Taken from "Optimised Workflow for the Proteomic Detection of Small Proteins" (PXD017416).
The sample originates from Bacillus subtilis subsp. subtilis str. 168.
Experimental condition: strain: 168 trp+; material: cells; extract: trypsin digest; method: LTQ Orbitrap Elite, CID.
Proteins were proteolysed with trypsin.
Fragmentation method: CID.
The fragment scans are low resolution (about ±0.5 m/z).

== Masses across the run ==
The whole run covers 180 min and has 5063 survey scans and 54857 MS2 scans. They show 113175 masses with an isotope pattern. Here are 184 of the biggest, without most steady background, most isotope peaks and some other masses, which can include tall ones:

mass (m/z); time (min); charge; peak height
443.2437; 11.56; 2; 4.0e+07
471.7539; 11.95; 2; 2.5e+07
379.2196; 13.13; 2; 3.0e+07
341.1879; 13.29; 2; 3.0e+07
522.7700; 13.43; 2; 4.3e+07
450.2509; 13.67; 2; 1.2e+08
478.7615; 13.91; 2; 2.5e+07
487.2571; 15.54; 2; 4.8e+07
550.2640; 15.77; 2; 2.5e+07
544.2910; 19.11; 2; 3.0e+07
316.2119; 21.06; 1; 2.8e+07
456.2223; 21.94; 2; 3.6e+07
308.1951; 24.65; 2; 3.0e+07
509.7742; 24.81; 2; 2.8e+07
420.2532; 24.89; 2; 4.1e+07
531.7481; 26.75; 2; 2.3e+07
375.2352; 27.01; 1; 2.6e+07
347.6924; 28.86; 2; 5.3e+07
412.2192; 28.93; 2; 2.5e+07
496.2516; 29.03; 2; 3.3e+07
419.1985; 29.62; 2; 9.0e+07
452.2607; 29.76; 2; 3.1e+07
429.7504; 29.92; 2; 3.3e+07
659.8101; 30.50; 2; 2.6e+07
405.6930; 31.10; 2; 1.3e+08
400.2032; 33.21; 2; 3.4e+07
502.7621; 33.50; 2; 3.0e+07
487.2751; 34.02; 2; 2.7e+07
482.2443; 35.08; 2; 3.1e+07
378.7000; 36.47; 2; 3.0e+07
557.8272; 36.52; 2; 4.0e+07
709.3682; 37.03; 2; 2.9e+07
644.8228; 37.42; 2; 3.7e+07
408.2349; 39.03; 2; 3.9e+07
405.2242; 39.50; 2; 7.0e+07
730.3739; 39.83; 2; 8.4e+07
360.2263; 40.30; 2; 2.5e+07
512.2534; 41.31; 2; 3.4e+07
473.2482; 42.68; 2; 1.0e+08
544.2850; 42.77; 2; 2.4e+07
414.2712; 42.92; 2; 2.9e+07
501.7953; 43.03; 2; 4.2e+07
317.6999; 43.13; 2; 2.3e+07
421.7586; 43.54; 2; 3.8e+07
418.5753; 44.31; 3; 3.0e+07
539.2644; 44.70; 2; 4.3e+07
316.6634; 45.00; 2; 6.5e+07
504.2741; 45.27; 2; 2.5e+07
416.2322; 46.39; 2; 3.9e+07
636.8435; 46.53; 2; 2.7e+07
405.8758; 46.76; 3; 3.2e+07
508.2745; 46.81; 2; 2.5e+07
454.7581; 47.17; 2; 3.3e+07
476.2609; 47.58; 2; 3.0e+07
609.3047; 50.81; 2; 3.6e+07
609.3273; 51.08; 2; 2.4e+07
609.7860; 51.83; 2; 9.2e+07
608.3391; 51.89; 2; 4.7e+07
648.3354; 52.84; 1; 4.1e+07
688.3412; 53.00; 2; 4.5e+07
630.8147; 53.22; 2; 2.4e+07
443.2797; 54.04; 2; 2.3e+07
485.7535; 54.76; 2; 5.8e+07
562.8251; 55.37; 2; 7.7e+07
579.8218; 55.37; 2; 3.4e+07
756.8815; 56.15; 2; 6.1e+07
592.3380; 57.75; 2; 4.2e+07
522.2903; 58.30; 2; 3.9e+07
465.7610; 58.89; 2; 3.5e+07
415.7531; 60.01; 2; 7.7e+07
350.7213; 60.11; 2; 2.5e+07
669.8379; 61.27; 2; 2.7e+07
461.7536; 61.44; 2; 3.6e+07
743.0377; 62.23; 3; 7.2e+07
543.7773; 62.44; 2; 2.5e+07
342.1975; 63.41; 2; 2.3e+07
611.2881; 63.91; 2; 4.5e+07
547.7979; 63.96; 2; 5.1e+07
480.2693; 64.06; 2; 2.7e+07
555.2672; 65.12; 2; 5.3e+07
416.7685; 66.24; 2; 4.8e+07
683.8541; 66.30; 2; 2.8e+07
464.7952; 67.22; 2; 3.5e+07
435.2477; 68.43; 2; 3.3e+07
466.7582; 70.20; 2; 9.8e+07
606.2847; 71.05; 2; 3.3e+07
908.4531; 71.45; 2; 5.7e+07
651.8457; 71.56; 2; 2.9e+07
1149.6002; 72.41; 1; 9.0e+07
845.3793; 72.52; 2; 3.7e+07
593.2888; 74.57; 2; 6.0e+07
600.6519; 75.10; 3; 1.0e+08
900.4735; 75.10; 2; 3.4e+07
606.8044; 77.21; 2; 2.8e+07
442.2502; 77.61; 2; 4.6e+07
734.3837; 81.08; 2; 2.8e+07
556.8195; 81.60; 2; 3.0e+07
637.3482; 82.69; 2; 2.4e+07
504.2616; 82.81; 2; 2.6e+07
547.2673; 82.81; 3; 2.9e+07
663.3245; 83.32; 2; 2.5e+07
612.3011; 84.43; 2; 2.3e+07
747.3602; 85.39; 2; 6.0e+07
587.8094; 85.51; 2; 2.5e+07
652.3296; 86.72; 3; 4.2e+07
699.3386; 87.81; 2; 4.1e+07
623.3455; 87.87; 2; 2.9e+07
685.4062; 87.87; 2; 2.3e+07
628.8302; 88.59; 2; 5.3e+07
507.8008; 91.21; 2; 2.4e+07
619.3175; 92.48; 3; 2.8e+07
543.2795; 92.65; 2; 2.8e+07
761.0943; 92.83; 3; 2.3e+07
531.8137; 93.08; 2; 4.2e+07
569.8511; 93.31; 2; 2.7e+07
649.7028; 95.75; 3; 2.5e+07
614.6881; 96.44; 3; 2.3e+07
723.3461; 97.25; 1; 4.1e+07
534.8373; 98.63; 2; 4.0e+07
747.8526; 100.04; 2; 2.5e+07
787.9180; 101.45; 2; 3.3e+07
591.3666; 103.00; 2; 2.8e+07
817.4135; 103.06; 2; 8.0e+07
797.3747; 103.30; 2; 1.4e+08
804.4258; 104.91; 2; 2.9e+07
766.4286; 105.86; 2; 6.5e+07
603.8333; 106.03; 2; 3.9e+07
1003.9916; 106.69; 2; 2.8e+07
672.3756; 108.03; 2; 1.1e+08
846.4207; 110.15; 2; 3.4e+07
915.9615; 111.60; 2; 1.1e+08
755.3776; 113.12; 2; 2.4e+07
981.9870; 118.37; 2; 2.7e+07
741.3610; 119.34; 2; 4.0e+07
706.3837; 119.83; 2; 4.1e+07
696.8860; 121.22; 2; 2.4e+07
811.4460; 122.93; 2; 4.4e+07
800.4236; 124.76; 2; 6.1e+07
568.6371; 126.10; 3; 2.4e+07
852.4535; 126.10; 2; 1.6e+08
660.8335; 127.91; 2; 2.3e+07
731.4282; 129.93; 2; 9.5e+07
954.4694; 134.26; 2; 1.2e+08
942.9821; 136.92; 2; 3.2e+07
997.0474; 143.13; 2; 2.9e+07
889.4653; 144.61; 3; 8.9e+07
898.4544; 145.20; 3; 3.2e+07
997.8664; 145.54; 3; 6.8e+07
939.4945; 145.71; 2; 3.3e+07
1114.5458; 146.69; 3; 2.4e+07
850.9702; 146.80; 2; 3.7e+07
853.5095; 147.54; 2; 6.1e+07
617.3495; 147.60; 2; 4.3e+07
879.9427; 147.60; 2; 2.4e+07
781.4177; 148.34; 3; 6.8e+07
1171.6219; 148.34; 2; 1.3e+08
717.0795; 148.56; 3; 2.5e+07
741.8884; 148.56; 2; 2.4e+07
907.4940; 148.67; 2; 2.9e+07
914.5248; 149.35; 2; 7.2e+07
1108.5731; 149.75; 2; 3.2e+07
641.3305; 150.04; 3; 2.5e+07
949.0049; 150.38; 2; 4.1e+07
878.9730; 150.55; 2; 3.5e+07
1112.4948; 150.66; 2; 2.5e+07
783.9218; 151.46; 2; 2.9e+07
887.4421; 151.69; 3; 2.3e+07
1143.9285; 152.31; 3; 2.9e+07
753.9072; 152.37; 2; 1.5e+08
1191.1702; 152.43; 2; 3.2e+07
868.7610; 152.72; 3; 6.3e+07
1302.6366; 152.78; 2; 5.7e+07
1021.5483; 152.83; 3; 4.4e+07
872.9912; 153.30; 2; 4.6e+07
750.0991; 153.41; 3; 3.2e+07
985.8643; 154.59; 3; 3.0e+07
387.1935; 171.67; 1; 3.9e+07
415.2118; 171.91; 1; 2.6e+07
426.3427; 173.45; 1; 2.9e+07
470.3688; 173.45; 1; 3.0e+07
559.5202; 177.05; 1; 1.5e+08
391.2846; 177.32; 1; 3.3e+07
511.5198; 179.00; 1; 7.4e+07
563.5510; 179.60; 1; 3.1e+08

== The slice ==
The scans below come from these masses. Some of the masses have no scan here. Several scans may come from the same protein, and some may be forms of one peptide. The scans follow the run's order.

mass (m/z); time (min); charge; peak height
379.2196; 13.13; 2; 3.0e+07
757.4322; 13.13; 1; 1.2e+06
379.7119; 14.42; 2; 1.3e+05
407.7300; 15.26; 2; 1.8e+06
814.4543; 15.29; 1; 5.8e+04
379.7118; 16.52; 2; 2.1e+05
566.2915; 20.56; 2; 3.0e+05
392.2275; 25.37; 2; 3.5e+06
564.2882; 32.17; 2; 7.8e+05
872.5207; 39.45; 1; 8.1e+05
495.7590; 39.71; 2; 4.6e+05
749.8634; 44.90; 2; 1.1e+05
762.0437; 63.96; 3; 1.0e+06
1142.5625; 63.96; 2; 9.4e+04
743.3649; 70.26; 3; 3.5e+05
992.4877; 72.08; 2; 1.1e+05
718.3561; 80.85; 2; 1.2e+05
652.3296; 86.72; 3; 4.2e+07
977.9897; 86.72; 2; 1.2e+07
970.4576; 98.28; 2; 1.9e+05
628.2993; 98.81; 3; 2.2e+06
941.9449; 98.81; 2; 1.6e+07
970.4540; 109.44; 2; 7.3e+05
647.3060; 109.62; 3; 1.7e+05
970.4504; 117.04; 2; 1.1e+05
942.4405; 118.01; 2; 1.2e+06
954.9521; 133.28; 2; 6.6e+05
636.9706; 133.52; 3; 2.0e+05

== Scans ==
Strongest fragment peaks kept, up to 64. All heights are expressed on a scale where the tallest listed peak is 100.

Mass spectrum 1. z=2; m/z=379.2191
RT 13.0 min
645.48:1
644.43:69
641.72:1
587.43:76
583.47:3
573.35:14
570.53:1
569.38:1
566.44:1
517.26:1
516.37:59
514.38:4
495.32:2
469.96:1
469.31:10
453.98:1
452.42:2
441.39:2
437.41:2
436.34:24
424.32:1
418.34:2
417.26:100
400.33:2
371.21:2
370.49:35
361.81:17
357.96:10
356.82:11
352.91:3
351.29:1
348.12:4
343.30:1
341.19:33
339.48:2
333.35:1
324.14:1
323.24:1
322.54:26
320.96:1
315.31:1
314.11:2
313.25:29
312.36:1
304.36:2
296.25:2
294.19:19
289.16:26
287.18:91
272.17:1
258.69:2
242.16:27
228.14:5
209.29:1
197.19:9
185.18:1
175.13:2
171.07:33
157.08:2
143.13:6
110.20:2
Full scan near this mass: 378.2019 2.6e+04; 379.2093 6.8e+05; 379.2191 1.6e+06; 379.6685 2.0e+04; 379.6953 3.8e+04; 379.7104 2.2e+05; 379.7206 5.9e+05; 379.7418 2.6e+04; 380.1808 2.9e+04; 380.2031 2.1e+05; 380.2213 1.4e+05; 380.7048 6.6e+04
Peptide call: LGAVQNR
P(correct): 0.99
Ion assignments:
a2 143.13
y1-H2O 157.08
b2 171.07
y1 175.13
b3 242.16
y4(2+) 258.69
y2 289.16
y5(2+) 294.19
a4 313.25
b4 341.19
prec-H2O(2+) 370.49
y3 417.26
y3 isotope 418.34
a5 441.39
b5-NH3 452.42
b5 469.31
y4 516.37
y4 isotope 517.26
b6 583.47
y5 587.43
y6 644.43
y6 isotope 645.48

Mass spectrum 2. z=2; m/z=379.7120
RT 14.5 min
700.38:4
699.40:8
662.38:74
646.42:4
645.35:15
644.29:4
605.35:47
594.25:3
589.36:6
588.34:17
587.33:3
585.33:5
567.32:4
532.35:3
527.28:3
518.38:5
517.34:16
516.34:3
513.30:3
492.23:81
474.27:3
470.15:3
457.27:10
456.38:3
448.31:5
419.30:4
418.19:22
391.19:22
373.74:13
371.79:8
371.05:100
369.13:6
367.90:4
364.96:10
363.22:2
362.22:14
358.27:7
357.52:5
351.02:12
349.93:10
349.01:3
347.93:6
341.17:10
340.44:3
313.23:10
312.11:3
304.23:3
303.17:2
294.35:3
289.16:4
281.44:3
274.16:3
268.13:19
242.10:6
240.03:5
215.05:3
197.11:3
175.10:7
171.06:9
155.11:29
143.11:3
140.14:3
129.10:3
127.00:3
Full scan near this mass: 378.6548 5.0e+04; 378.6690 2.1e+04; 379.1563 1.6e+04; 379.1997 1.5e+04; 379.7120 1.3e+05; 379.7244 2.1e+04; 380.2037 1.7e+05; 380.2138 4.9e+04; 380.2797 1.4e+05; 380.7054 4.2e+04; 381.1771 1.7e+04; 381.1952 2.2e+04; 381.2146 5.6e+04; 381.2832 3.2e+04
Compared with scan 1, this peptide measures about 0.99 Da heavier. Recurring here: that scan's b2, b3, b4, y1 and y2.
Peptide call: LGAVQ[+0.9840]NR
P(correct): 0.95
Next best: LGAVQN[+0.9840]R (0.05)
The doubt is over which residue is modified.
Ion assignments, assuming the first:
a2 143.11
b2 171.06
y1 175.10
b3 242.10
y2 289.16
a4 313.23
b4 341.17
prec-H2O(2+) 371.05
y3 418.19
y3 isotope 419.30
b5 470.15
y4 517.34
y4 isotope 518.38
b6-NH3 567.32
y5 588.34
y5 isotope 589.36
y6 645.35
y6 isotope 646.42

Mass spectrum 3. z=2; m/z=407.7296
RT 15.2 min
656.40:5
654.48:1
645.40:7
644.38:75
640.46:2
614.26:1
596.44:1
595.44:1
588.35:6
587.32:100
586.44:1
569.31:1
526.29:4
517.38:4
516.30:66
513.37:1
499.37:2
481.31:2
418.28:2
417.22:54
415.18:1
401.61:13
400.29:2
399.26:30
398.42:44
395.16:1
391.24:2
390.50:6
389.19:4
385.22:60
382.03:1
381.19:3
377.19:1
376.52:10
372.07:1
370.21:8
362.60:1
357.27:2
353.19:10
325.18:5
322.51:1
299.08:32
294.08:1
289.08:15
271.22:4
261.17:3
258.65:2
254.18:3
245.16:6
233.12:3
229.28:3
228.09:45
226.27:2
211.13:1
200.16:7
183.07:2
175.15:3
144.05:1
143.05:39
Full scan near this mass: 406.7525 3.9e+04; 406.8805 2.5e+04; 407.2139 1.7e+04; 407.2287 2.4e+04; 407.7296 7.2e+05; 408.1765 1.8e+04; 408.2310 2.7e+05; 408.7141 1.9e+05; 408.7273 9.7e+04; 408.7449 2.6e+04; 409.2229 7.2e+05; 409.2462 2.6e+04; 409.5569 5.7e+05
Compared with scan 1, the neutral mass is about 57.02 Da heavier. Recurring here: that scan's y1, y2, y3, y4, y5 and y6. Moved by the same mass: scan 1's b2 to 228.09, b3 to 299.08, b5 to 526.29.
Peptide call: [+57.0215]-LGAVQNR
P(correct): 0.85
Ion assignments:
a1 143.05
y1 175.15
a2 200.16
b2 228.09
y2 289.08
b3 299.08
a4 370.21
y3 417.22
y3 isotope 418.28
y4 516.30
y4 isotope 517.38
b5 526.29
y5 587.32
y5 isotope 588.35
y6 644.38
y6 isotope 645.40

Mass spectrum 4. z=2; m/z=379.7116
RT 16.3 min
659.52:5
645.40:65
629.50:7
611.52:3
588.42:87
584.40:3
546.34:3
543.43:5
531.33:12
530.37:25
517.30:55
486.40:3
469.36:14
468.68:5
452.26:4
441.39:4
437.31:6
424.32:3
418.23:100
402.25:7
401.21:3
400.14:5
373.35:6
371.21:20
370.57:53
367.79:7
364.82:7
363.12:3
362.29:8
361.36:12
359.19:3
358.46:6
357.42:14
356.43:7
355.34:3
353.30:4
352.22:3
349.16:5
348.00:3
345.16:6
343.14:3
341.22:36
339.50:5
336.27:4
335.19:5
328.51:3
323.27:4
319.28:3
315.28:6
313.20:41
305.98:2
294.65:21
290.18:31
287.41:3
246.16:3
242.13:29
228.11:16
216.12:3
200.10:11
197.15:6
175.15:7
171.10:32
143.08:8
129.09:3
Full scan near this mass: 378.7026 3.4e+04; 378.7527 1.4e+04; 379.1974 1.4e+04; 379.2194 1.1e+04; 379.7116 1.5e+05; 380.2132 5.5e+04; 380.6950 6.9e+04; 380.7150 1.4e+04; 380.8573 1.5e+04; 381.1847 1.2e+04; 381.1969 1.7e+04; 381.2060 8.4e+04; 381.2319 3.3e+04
The same precursor as scan 2, but 2 min later. A modification may sit on another residue here, which would move the fragments between the two sites. Shared peaks include scan 2's b2, b3, b4, y1, y3, y4, y5 and y6.
Peptide call: LGAVQN[+0.9840]R
P(correct): 0.99
Ion assignments:
a2 143.08
b2 171.10
y1 175.15
b3 242.13
y2 290.18
y5(2+) 294.65
b4 341.22
prec-H2O(2+) 370.57
y3 418.23
b5-NH3 452.26
b5 469.36
y4 517.30
b6 584.40
y5 588.42
y6 645.40

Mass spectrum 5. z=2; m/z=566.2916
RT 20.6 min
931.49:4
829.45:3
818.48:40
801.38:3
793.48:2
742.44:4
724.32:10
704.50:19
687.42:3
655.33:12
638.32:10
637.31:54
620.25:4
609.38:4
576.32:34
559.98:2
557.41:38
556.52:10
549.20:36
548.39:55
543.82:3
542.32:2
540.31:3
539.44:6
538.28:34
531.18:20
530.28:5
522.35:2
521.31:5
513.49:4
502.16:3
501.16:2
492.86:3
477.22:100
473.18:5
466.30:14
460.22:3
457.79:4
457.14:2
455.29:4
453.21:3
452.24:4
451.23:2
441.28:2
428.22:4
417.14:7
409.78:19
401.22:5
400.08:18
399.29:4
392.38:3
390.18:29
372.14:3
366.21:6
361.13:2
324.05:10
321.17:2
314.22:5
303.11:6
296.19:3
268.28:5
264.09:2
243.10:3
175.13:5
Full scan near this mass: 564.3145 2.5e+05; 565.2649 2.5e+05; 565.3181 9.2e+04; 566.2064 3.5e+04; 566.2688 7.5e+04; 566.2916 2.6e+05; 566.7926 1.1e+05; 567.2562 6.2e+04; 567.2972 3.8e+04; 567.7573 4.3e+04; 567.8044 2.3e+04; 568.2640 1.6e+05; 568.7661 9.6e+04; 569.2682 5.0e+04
Peptide call: EAINQVSSQR
P(correct): 0.99
Ion assignments:
y1 175.13
b3-H2O 296.19
y2 303.11
b3 314.22
y3 390.18
a4 400.08
y7(2+) 409.78
b4 428.22
y4-NH3 460.22
y8(2+) 466.30
y4 477.22
b5-H2O 538.28
b5-H2O isotope 539.44
prec-H2O(2+) 557.41
y5 576.32
b6-H2O 637.31
b6 655.33
y6-NH3 687.42
y6 704.50
b7-H2O 724.32
b7 742.44
y7 818.48
b8 829.45
y8 931.49

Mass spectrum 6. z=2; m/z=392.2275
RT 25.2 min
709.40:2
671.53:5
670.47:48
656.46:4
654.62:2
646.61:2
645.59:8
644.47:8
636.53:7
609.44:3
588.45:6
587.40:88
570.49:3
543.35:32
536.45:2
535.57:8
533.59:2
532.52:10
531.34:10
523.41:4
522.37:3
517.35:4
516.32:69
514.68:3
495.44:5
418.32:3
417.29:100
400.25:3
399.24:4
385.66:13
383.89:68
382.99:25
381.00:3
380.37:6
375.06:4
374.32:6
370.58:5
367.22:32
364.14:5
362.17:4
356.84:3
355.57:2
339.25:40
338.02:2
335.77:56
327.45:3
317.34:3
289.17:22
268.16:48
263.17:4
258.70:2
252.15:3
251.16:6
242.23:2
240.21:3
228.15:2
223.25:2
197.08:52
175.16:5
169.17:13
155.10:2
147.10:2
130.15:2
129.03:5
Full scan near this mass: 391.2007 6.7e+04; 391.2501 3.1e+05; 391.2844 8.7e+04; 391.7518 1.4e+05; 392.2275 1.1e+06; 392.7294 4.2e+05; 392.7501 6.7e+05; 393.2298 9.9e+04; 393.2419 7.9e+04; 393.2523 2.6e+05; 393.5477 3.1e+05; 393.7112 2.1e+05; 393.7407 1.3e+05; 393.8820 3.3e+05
Against scan 1, this peptide measures about 26.02 Da heavier. Recurring here: that scan's y1, y2, y3, y4 and y5. Moved by the same mass: scan 1's b2 to 197.08, b3 to 268.16, b4 to 367.22, b5 to 495.44, b6 to 609.44.
Peptide call: [+26.0157]-LGAVQNR
P(correct): 0.70
Ion assignments:
a2 169.17
y1 175.16
b2 197.08
a3 240.21
b3 268.16
y2 289.17
b4 367.22
prec-H2O(2+) 382.99
y3-H2O 399.24
y3 417.29
y3 isotope 418.32
b5 495.44
y4 516.32
y4 isotope 517.35
y5 587.40
y5 isotope 588.45
b6 609.44

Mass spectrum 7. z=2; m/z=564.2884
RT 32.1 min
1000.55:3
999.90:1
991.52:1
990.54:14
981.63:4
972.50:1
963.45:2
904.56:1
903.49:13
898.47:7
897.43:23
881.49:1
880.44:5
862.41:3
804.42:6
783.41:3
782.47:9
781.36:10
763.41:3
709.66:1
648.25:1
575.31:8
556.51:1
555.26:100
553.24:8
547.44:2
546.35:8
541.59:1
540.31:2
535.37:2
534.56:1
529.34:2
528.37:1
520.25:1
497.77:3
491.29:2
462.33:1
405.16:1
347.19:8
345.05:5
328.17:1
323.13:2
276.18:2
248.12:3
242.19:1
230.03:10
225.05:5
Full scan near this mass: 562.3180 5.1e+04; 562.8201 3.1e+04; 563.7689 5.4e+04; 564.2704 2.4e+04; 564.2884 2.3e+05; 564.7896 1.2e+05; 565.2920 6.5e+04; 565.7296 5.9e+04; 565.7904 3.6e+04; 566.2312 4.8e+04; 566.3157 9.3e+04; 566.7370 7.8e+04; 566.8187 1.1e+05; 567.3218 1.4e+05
Peptide call: HSVNDLDVTK
P(correct): 0.99
Ion assignments:
b2 225.05
y2 248.12
y3 347.19
b5-H2O 535.37
b5 553.24
prec-H2O(2+) 555.26
y5 575.31
b7-H2O 763.41
b7 781.36
y7 804.42
b8-H2O 862.41
b8 880.44
b8 isotope 881.49
y8 903.49
y8 isotope 904.56
b9 981.63
y9 990.54
y9 isotope 991.52

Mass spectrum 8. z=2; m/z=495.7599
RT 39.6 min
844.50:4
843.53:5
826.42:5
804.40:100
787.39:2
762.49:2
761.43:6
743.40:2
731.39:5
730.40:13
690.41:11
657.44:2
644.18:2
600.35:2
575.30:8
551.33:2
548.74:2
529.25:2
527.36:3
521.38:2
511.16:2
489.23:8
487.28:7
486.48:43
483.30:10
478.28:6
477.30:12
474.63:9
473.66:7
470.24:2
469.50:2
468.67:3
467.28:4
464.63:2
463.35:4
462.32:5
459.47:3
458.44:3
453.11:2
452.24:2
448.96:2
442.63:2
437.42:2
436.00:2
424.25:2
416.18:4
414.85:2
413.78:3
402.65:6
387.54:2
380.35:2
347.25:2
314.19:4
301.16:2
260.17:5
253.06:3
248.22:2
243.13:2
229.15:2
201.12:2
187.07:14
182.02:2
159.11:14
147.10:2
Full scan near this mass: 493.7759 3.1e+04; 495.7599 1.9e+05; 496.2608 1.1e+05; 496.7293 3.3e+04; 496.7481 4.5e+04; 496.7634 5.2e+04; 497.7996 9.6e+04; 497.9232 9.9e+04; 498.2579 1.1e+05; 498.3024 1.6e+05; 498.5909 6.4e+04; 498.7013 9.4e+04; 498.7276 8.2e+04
Relative to scan 7, the neutral mass is about 137.06 Da lighter. Shared peaks include scan 7's y3, y5 and y7. Shifted by that mass: that scan's b5 to 416.18 (b4 here), b8 to 743.40 (b7 here).
Peptide call: SVNDLDVTK
P(correct): 0.99
Ion assignments:
y1 147.10
a2 159.11
b2 187.07
y3 347.25
b4 416.18
y8(2+) 452.24
y4 462.32
prec-H2O(2+) 486.48
b5 529.25
y5 575.30
y6 690.41
b7 743.40
y7-NH3 787.39
y7 804.40
b8-H2O 826.42

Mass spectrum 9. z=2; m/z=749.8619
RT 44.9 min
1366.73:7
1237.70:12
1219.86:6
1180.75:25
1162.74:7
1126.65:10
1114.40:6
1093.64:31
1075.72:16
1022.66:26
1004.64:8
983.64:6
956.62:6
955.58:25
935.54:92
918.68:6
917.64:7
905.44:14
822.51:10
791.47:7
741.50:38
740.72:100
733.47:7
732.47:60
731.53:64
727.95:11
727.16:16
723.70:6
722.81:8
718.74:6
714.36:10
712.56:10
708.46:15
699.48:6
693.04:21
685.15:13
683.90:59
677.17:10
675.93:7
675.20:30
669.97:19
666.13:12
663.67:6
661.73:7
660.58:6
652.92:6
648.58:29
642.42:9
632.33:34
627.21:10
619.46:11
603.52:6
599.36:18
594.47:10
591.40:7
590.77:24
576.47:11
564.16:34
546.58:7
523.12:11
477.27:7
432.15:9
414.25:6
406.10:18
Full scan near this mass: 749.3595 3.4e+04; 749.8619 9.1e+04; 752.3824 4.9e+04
Peptide call: LEHTINNLSASGEN
P(correct): 0.99
Ion assignments:
y4 406.10
y5 477.27
y6 564.16
b5-H2O 576.47
b5 594.47
b12(2+) 619.46
y7 677.17
b13(2+) 683.90
b6 708.46
prec-H2O(2+) 740.72
y8 791.47
b7 822.51
y9 905.44
b8-H2O 917.64
b8 935.54
b9-H2O 1004.64
b9 1022.66
b10-H2O 1075.72
b10 1093.64
b11-H2O 1162.74
b11 1180.75
b12-H2O 1219.86
b12 1237.70
b13 1366.73

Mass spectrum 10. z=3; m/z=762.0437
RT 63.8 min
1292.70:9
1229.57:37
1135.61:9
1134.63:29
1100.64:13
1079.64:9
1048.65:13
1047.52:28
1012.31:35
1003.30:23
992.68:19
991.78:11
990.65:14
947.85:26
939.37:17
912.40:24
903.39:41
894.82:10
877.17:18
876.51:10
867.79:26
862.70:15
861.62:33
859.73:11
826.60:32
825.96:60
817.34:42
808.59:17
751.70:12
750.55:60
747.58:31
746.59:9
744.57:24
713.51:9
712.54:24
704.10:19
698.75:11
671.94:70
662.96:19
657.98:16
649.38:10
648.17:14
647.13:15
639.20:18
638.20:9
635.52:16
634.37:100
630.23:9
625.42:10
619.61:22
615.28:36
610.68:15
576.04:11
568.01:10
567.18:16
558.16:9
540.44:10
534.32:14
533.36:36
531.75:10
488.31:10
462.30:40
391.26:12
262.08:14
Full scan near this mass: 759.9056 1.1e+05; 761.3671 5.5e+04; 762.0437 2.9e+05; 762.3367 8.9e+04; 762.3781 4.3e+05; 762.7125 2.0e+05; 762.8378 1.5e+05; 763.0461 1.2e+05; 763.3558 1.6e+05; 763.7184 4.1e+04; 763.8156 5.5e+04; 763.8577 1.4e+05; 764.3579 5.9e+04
Peptide call: LEH[+57.0215]TINNLSASGENLTAAESR
P(correct): 0.30
Next best: [+57.0215]-LEHTINNLSASGENLTAAESR (0.20); LE[+57.0215]HTINNLSASGENLTAAESR (0.10)
The doubt is over which residue is modified.
Ion assignments, assuming the first:
y2 262.08
y3 391.26
y4 462.30
y5 533.36
y5 isotope 534.32
b9(2+) 540.44
b10(2+) 576.04
b11(2+) 619.61
y6 634.37
y6 isotope 635.52
y13(2+) 647.13
b13(2+) 712.54
y7 747.58
y16-H2O(2+) 808.59
y16(2+) 817.34
b15(2+) 825.96
y8 861.62
y8 isotope 862.70
b16(2+) 876.51
b18(2+) 947.85
y9 990.65
b8 992.68
b19-H2O(2+) 1003.30
b19(2+) 1012.31
y10 1047.52
y10 isotope 1048.65
b9 1079.64
y11 1134.63
y11 isotope 1135.61
y13 1292.70

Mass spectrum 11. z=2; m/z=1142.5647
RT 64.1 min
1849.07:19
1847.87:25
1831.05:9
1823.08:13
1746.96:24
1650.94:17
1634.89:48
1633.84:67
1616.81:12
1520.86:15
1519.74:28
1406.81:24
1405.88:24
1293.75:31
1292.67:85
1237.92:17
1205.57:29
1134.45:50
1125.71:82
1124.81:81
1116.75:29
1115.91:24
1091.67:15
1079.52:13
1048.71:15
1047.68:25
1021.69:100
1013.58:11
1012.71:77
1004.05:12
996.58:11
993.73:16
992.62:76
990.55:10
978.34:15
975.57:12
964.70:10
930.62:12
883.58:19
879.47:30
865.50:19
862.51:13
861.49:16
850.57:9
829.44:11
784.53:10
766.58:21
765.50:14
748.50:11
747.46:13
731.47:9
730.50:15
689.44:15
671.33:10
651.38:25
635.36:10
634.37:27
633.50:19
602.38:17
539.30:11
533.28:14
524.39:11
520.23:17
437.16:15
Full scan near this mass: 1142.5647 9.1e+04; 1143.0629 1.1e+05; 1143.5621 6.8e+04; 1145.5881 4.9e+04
Peptide call: [+57.0215]-LEHTINNLSASGENLTAAESR
P(correct): 0.60
Next best: LEH[+57.0215]TINNLSASGENLTAAESR (0.15)
The doubt is over which residue is modified.
Ion assignments, assuming the first:
b3 437.16
b4-H2O 520.23
y10(2+) 524.39
y5 533.28
b5-H2O 633.50
y6 634.37
y6 isotope 635.36
b5 651.38
y7-NH3 730.50
y7 or b6-H2O 747.46
b6 765.50
y8 or b7-H2O 861.49
b7 879.47
b8-NH3 975.57
y9 990.55
b8 992.62
b8 isotope 993.73
y10 1047.68
y10 isotope 1048.71
b9 1079.52
y11 1134.45
y12 1205.57
y13 1292.67
y13 isotope 1293.75
y14 1405.88
y15 1519.74
y15 isotope 1520.86
y16-NH3 1616.81
y16 1633.84
y16 isotope 1634.89
b15 1650.94
y17 1746.96
b17 1823.08
y18 1847.87
y18 isotope 1849.07

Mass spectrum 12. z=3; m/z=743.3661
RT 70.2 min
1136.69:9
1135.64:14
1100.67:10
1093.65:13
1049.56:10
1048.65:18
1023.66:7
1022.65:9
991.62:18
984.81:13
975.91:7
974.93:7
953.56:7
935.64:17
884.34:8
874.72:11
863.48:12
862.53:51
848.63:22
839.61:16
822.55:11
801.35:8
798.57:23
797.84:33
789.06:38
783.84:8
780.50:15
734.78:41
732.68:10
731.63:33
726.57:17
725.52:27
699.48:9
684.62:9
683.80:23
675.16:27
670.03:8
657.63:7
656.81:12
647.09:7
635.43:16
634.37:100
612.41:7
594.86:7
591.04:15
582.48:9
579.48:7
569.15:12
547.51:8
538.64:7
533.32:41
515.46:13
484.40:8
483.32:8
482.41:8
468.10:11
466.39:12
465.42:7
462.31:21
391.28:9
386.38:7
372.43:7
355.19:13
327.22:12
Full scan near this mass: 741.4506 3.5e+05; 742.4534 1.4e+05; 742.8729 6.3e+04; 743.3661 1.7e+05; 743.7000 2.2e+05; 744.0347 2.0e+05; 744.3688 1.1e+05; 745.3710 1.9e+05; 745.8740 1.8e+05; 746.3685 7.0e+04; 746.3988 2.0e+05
Relative to scan 9, the neutral mass is about 729.37 Da heavier. The peaks in common include scan 9's b7, b8, b9, b10 and b13(2+). Moved by the same mass: scan 9's y4 to 1135.64 (y11 here).
Peptide call: LEHTINNLSASGEN[+0.9840]LTAAESR
P(correct): 0.95
Ion assignments:
y3 391.28
y4 462.31
y5 533.32
b10(2+) 547.51
b11(2+) 591.04
y12-H2O(2+) 594.86
y6 634.37
y6 isotope 635.43
b13-H2O(2+) 675.16
b13(2+) 683.80
b15-H2O(2+) 789.06
b15(2+) 797.84
b7 822.55
b16-H2O(2+) 839.61
b16(2+) 848.63
y8 862.53
y8 isotope 863.48
y17(2+) 874.72
b17(2+) 884.34
b8 935.64
y9 991.62
b9 1022.65
b9 isotope 1023.66
y10 1048.65
y10 isotope 1049.56
b10 1093.65
y11 1135.64
y11 isotope 1136.69

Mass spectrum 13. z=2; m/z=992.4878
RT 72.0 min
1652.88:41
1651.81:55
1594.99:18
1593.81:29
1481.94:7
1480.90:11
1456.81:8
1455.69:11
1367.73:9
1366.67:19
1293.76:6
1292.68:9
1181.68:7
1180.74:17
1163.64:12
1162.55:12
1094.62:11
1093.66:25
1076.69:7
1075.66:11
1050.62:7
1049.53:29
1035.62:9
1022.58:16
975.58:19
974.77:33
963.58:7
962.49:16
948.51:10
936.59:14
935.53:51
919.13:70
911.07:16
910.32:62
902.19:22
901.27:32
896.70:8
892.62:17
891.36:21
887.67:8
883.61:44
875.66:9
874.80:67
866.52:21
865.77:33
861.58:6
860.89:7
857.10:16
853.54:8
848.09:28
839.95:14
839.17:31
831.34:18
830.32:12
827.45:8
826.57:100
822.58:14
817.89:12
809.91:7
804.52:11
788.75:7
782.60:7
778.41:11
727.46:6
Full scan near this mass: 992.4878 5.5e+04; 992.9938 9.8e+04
Compared with scan 9, the neutral mass is about 485.25 Da heavier. Recurring here: scan 9's b7, b8, b9, b10, b11 and b13. Shifted by that mass: that scan's y4 to 891.36 (y9 here), y5 to 962.49 (y10 here), y6 to 1049.53 (y11 here), y7 to 1162.55 (y12 here).
Peptide call: LEHTINNLSASGENLTAAE
P(correct): 0.99
Ion assignments:
b7-H2O or y8 804.52
b7 822.58
b16(2+) 848.09
b17(2+) 883.61
y9 891.36
b18(2+) 919.13
b8 935.53
b8 isotope 936.59
y10 962.49
y10 isotope 963.58
b9 1022.58
y11 1049.53
y11 isotope 1050.62
b10-H2O 1075.66
b10 1093.66
b10 isotope 1094.62
y12 1162.55
b11-NH3 1163.64
b11 1180.74
b11 isotope 1181.68
b13 1366.67
b13 isotope 1367.73
b15 1593.81
b15 isotope 1594.99

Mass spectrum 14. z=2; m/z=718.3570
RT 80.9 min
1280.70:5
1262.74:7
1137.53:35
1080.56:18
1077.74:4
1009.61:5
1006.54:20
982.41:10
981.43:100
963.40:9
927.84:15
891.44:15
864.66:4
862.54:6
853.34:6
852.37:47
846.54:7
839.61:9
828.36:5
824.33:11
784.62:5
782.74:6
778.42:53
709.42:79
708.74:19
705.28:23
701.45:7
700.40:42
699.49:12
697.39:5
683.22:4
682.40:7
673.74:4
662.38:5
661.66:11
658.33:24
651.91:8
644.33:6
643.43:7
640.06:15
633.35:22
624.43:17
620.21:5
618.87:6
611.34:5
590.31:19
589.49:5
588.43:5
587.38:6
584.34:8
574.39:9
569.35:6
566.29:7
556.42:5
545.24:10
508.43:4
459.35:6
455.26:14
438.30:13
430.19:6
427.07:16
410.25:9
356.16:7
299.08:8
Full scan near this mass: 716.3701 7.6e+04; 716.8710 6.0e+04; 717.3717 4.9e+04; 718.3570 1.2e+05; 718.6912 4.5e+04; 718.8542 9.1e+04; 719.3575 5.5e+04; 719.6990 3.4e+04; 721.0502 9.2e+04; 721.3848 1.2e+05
Peptide call: AADTADIGFDAQLK
P(correct): 0.99
Ion assignments:
b5 430.19
y4 459.35
b6 545.24
y5-H2O 556.42
y5 574.39
b7 658.33
b8-H2O 697.39
prec-H2O(2+) 709.42
y7 778.42
b9 862.54
y8 891.44
y9 1006.54

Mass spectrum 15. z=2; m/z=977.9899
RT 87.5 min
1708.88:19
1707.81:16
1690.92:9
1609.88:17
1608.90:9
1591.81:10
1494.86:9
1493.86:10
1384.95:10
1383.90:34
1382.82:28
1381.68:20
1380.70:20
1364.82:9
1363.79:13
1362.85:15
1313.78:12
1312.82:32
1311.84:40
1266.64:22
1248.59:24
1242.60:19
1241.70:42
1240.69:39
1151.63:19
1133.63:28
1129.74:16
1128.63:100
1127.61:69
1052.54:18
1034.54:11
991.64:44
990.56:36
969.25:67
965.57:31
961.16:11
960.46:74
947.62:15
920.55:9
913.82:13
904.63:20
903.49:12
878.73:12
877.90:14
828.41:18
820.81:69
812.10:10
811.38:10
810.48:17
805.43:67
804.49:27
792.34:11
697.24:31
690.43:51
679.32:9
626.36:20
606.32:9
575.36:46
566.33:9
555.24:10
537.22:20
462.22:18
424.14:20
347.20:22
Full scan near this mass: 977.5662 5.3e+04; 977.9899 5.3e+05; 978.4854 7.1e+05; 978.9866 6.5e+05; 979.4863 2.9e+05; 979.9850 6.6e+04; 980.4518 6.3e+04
Relative to scan 7, this peptide measures about 827.40 Da heavier. Shared peaks include scan 7's y3, y5, y7, y8 and y9. Moved by the same mass: that scan's b2 to 1052.54 (b11 here), b5 to 1380.70 (b14 here), b7 to 1608.90 (b16 here), b8 to 1707.81 (b17 here).
Peptide call: EADGSIAALHSVNDLDVTK
P(correct): 0.99
Ion assignments:
y3 347.20
y4 462.22
b6-H2O 555.24
y5 575.36
b7-H2O 626.36
y6 690.43
y7 804.49
b9-H2O 810.48
b9-H2O isotope 811.38
y16(2+) 820.81
b9 828.41
y8 903.49
y18(2+) 913.82
b10 965.57
prec-H2O(2+) 969.25
y9 990.56
b11-H2O 1034.54
b11 1052.54
y10 1127.61
b12-H2O 1133.63
b12 1151.63
y11 1240.69
b13-NH3 1248.59
y12 1311.84
y12 isotope 1312.82
b14 1380.70
b14 isotope 1381.68
y13 1382.82
b15 1493.86
b15 isotope 1494.86
b16-NH3 1591.81
b16 1608.90
b17-NH3 1690.92
b17 1707.81
b17 isotope 1708.88

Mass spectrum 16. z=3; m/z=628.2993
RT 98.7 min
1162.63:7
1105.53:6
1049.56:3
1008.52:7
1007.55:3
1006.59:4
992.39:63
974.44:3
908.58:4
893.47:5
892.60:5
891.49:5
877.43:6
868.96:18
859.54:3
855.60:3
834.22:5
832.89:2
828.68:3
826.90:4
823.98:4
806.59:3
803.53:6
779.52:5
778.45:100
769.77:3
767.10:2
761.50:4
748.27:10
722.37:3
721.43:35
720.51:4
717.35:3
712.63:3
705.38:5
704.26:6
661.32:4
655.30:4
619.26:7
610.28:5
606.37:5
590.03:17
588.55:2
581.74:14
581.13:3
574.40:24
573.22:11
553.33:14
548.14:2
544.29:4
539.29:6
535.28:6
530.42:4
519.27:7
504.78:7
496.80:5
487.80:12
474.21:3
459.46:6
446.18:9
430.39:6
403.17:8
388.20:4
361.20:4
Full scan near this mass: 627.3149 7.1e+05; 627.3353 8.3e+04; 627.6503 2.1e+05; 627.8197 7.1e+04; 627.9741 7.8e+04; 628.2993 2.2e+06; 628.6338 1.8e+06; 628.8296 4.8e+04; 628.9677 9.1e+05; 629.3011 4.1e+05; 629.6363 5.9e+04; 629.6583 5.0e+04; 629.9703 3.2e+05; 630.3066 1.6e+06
Relative to scan 14, the neutral mass is about 447.18 Da heavier. Shared peaks include scan 14's y4, y5, y7, y8 and y9. Shifted by that mass: scan 14's b5 to 877.43 (b9 here), b6 to 992.39 (b10 here), b7 to 1105.53 (b11 here).
Peptide call: FADNAADTADIGFDAQLK
P(correct): 0.99
Ion assignments:
y8(2+) 446.18
y4 459.46
b10-H2O(2+) 487.80
b5 519.27
y10(2+) 539.29
b11(2+) 553.33
b6-NH3 or b12-H2O(2+) 573.22
y5 574.40
b12(2+) 581.74
y11(2+) 590.03
b13(2+) 655.30
y6 721.43
y6 isotope 722.37
b15(2+) 748.27
y7 778.45
y7 isotope 779.52
y16(2+) 832.89
b9 877.43
y8 891.49
b10-H2O 974.44
b10 992.39
y9 1006.59
b11 1105.53
b12 1162.63

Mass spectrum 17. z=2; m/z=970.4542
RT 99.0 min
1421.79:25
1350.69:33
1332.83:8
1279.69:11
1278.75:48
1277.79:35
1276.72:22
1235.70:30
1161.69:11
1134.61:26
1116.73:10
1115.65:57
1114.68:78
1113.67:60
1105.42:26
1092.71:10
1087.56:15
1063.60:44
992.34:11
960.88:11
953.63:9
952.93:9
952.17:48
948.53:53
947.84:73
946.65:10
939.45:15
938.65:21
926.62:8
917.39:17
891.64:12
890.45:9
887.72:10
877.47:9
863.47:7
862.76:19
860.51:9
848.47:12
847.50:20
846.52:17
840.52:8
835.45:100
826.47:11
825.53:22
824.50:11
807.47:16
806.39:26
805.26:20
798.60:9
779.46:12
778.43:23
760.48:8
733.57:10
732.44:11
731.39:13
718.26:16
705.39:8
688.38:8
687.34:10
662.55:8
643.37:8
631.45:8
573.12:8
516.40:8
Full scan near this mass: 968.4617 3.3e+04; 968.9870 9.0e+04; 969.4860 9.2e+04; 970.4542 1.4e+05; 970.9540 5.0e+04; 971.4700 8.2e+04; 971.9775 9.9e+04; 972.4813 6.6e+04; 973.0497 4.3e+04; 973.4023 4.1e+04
Peptide call: FADNAADTADIGFD[+57.0215]AQLK
P(correct): 0.50
Next best: FADNAADTADIGFDAQLK[+57.0215] (0.15)
The doubt is over which residue is modified.
Ion assignments, assuming the first:
y5 631.45
b7-H2O 687.34
b7 705.39
y6-H2O 760.48
y6 778.43
y6 isotope 779.46
b8 806.39
b8 isotope 807.47
y7 835.45
b9 877.47
y8 948.53
b10 992.34
y9 1063.60
b11-H2O 1087.56
b11 1105.42
y10 1134.61
y11 1235.70
y12 1350.69
y13 1421.79

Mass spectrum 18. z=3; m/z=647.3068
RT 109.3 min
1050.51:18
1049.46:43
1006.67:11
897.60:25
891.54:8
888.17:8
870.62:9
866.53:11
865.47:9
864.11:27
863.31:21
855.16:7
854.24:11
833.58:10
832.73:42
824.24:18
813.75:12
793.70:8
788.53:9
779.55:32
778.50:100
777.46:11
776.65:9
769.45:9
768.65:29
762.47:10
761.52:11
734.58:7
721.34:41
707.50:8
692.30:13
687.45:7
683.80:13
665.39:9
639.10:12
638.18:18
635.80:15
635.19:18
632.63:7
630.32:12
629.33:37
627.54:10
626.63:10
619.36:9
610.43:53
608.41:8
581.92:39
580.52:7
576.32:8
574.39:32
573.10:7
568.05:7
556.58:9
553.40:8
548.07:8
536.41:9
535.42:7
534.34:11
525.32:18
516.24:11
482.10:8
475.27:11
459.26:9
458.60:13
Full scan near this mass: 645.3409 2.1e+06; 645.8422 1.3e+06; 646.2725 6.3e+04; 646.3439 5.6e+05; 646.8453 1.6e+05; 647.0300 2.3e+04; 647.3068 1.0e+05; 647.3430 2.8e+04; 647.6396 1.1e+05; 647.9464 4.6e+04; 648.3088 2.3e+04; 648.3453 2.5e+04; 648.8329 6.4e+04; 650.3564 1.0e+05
Relative to scan 16, the neutral mass is about 57.02 Da heavier. Recurring here: that scan's y4, y5, y6, y7, y8, y9 and y16(2+). Moved by the same mass, divided by the ion's charge: that scan's b5 to 576.32, b10 to 1049.46, b11(2+) to 581.92, b12(2+) to 610.43, b13(2+) to 683.80.
Peptide call: [+57.0215]-FADNAADTADIGFDAQLK
P(correct): 0.65
Ion assignments:
y4 459.26
b10(2+) 525.32
y5 574.39
b5 576.32
b11(2+) 581.92
b12(2+) 610.43
b6-H2O 629.33
b6-H2O isotope 630.32
b13(2+) 683.80
y6 721.34
y7 778.50
y7 isotope 779.55
y16(2+) 832.73
b8 863.31
y8 891.54
b17(2+) 897.60
y9 1006.67
b10 1049.46
b10 isotope 1050.51

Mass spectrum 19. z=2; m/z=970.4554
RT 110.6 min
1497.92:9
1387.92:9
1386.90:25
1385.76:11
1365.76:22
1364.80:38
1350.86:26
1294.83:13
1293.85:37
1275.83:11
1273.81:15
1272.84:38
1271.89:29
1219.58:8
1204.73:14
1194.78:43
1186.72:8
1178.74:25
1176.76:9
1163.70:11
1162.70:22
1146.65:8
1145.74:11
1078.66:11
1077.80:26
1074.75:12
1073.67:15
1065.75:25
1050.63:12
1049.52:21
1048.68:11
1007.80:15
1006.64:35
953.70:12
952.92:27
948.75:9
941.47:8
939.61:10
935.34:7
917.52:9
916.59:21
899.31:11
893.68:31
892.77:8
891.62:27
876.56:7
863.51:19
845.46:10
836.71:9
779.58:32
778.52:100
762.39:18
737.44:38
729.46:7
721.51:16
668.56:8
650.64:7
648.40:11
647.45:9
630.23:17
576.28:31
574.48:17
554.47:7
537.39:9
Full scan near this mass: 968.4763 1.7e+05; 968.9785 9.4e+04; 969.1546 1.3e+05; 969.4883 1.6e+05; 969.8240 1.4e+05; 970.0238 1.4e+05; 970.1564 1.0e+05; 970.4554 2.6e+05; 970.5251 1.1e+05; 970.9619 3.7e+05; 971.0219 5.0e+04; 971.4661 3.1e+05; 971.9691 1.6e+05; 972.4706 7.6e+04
Relative to scan 16, this peptide measures about 57.02 Da heavier. Shared peaks include scan 16's y5, y6, y7, y8 and y9. Moved by the same mass: scan 16's b5 to 576.28, b10 to 1049.52, b11 to 1162.70, b12 to 1219.58.
Peptide call: [+57.0215]-FADNAADTADIGFDAQLK
P(correct): 0.70
Ion assignments:
y5 574.48
b5 576.28
b6 or y12(2+) 647.45
y6 721.51
b7 762.39
y7 778.52
y7 isotope 779.58
b8-H2O 845.46
b8 863.51
y8 891.62
y8 isotope 892.77
b9-H2O 916.59
y9 1006.64
y9 isotope 1007.80
b10 1049.52
b10 isotope 1050.63
y10 1077.80
y10 isotope 1078.66
b11 1162.70
b11 isotope 1163.70
y11 1178.74
b12 1219.58
y12 1293.85
y12 isotope 1294.83
y13 1364.80
y13 isotope 1365.76

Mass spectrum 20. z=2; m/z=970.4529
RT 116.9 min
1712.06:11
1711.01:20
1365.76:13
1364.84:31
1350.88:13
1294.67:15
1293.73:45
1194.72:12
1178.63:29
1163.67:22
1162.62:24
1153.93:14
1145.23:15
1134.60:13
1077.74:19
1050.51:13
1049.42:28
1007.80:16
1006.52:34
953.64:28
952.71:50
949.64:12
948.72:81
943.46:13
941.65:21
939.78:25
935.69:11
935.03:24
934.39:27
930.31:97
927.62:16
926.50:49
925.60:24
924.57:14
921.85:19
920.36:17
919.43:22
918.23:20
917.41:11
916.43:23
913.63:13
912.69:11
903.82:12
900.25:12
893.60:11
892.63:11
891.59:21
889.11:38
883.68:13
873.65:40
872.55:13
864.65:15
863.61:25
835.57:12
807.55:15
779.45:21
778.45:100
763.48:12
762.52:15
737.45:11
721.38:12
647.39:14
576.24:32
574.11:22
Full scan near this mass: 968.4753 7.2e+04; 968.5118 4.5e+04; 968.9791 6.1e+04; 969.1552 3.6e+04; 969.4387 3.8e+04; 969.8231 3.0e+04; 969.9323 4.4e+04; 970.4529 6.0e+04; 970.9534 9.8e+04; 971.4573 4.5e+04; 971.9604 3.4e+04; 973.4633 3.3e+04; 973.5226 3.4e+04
Compared with scan 16, the neutral mass is about 57.02 Da heavier. Recurring here: scan 16's y6, y7, y8 and y9. Shifted by that mass: that scan's b5 to 576.24, b9 to 934.39, b10 to 1049.42, b11 to 1162.62.
Peptide call: [+57.0215]-FADNAADTADIGFDAQLK
P(correct): 0.70
Ion assignments:
b5 576.24
b6 or y12(2+) 647.39
y6 721.38
y7 778.45
y7 isotope 779.45
y8 891.59
y8 isotope 892.63
b9-H2O 916.43
b9 934.39
y9 1006.52
b10 1049.42
b10 isotope 1050.51
b11 1162.62
b11 isotope 1163.67
y11 1178.63
y12 1293.73
y12 isotope 1294.67
y13 1364.84
y13 isotope 1365.76

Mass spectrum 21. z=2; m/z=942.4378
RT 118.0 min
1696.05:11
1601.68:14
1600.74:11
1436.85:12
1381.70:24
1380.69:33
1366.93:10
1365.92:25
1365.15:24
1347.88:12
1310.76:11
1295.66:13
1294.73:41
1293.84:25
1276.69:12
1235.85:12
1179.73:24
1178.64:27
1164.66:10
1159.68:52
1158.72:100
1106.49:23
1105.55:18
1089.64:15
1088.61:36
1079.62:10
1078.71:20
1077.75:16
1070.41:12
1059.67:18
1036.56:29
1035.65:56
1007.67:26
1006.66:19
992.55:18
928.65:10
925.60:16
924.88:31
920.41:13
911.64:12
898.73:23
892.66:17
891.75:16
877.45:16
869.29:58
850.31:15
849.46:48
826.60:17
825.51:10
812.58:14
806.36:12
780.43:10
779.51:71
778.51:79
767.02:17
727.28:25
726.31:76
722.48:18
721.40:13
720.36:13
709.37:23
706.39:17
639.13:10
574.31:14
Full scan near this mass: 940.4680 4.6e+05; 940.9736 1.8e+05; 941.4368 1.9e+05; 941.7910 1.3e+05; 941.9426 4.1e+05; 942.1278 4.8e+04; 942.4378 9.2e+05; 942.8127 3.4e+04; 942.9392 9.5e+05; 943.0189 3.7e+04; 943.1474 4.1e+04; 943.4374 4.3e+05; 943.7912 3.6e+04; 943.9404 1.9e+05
Peptide call: no confident match

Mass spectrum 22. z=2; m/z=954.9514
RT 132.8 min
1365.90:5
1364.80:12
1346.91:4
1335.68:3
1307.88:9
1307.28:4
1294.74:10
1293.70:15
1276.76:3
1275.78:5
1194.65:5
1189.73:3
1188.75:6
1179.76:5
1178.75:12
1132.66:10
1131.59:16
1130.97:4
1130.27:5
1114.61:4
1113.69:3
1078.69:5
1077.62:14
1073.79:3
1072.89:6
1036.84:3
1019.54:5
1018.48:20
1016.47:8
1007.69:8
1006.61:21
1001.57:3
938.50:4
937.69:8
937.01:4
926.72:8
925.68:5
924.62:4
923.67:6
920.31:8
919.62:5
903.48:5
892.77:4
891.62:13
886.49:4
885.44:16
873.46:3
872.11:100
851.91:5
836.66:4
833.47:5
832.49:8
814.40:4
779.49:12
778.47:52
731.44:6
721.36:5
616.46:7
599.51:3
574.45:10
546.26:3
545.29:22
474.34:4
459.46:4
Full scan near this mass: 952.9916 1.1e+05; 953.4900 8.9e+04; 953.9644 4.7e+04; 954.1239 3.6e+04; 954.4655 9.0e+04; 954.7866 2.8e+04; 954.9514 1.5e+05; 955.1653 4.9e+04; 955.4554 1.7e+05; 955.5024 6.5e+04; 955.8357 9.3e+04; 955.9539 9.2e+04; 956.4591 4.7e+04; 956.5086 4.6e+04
Relative to scan 16, this peptide measures about 26.01 Da heavier. Recurring here: scan 16's y4, y5, y6, y7, y8 and y9. Moved by the same mass: scan 16's b5 to 545.29, b9 to 903.48, b10 to 1018.48, b11 to 1131.59, b12 to 1188.75.
Peptide call: [+26.0157]-FADNAADTADIGFDAQLK
P(correct): 0.85
Ion assignments:
y4 459.46
b4 474.34
b5 545.29
b5 isotope 546.26
y5 574.45
b6 616.46
y6 721.36
b7 731.44
y7 778.47
y7 isotope 779.49
b8-H2O 814.40
b8 832.49
b8 isotope 833.47
b9-H2O 885.44
y8 891.62
y8 isotope 892.77
b9 903.48
b10-NH3 1001.57
y9 1006.61
y9 isotope 1007.69
b10 1018.48
b10 isotope 1019.54
y10 1077.62
y10 isotope 1078.69
b11-H2O 1113.69
b11-NH3 1114.61
b11 1131.59
b11 isotope 1132.66
y11 1178.75
y11 isotope 1179.76
b12 1188.75
b12 isotope 1189.73
y12-H2O 1275.78
y12 1293.70
y12 isotope 1294.74
b13 1335.68
y13 1364.80
y13 isotope 1365.90

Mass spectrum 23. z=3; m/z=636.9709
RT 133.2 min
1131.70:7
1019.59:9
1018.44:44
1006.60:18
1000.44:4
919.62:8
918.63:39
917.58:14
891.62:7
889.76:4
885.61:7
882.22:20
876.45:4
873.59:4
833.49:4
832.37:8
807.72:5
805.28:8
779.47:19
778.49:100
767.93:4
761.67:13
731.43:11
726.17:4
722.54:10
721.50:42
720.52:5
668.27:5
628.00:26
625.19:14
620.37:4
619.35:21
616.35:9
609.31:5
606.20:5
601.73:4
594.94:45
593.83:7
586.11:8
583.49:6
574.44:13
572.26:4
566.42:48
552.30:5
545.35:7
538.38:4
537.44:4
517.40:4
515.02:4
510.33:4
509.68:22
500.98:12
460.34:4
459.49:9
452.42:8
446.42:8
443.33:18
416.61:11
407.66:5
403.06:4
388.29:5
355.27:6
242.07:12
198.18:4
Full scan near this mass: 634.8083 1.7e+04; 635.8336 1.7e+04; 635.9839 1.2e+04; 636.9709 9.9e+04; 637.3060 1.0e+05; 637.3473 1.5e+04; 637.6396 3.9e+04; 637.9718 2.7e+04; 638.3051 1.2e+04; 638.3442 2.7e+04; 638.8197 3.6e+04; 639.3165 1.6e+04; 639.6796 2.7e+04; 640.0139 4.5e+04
Same neutral mass as scan 22, in a different charge state and at about the same time. The peaks in common include scan 22's b10, b11, y4, y5, y6, y7, y8 and y9.
Peptide call: [+26.0157]-FADNAADTADIGFDAQLK
P(correct): 0.80
Ion assignments:
y3 388.29
b9-H2O(2+) 443.33
b9(2+) 452.42
y4 459.49
y4 isotope 460.34
b10-H2O(2+) 500.98
b10(2+) 509.68
b5 545.35
b11(2+) 566.42
y5 574.44
b12-H2O(2+) 586.11
b12(2+) 594.94
b6 616.35
y6 721.50
y6 isotope 722.54
b7 731.43
b15(2+) 761.67
y7 778.49
y7 isotope 779.47
b8 832.37
b8 isotope 833.49
b17(2+) 882.22
y8 891.62
b10-H2O 1000.44
y9 1006.60
b10 1018.44
b10 isotope 1019.59
b11 1131.70

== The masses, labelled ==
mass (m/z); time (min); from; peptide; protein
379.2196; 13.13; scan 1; LGAVQNR; hag (or a close relative)
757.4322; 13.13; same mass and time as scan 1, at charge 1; LGAVQNR; hag (or a close relative)
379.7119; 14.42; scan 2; LGAVQ[+0.9840]NR (site uncertain); hag (or a close relative)
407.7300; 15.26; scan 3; [+57.0215]-LGAVQNR; hag (or a close relative)
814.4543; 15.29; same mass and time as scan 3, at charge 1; [+57.0215]-LGAVQNR; hag (or a close relative)
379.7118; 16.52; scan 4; LGAVQN[+0.9840]R; hag (or a close relative)
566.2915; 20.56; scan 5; EAINQVSSQR; hag
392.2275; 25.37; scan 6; [+26.0157]-LGAVQNR (uncertain); hag (or a close relative), if the peptide is right
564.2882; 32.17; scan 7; HSVNDLDVTK; hag
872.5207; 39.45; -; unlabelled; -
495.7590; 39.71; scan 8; SVNDLDVTK; hag
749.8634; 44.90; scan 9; LEHTINNLSASGEN; hag
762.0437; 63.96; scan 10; LEH[+57.0215]TINNLSASGENLTAAESR (only a guess); hag, if the peptide is right
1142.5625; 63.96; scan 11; [+57.0215]-LEHTINNLSASGENLTAAESR (uncertain); hag, if the peptide is right
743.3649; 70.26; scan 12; LEHTINNLSASGEN[+0.9840]LTAAESR; hag
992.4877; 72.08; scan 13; LEHTINNLSASGENLTAAE; hag
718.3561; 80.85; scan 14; AADTADIGFDAQLK; hag
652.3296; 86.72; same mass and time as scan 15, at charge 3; EADGSIAALHSVNDLDVTK; hag
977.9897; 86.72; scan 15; EADGSIAALHSVNDLDVTK; hag
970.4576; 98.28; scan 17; FADNAADTADIGFD[+57.0215]AQLK (only a guess); hag, if the peptide is right
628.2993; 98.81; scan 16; FADNAADTADIGFDAQLK; hag
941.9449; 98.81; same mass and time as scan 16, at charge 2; FADNAADTADIGFDAQLK; hag
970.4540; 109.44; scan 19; [+57.0215]-FADNAADTADIGFDAQLK (uncertain); hag, if the peptide is right
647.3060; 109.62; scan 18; [+57.0215]-FADNAADTADIGFDAQLK (uncertain); hag, if the peptide is right
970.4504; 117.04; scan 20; [+57.0215]-FADNAADTADIGFDAQLK (uncertain); hag, if the peptide is right
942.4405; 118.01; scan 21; unlabelled; -
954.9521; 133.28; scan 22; [+26.0157]-FADNAADTADIGFDAQLK; hag
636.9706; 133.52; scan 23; [+26.0157]-FADNAADTADIGFDAQLK (uncertain); hag, if the peptide is right

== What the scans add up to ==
- Scans 1, 2, 3, 4, 5, 7, 8, 9, 12, 13, 14, 15, 16 and 22: 10 peptides of Flagellin (hag, P02968). These scans cover residues 183-219, 223-232 and 235-262 of its 304 residues. 1 of the peptides could also come from a close relative. Scans 6, 10, 11, 17, 18, 19, 20 and 23 may belong here too.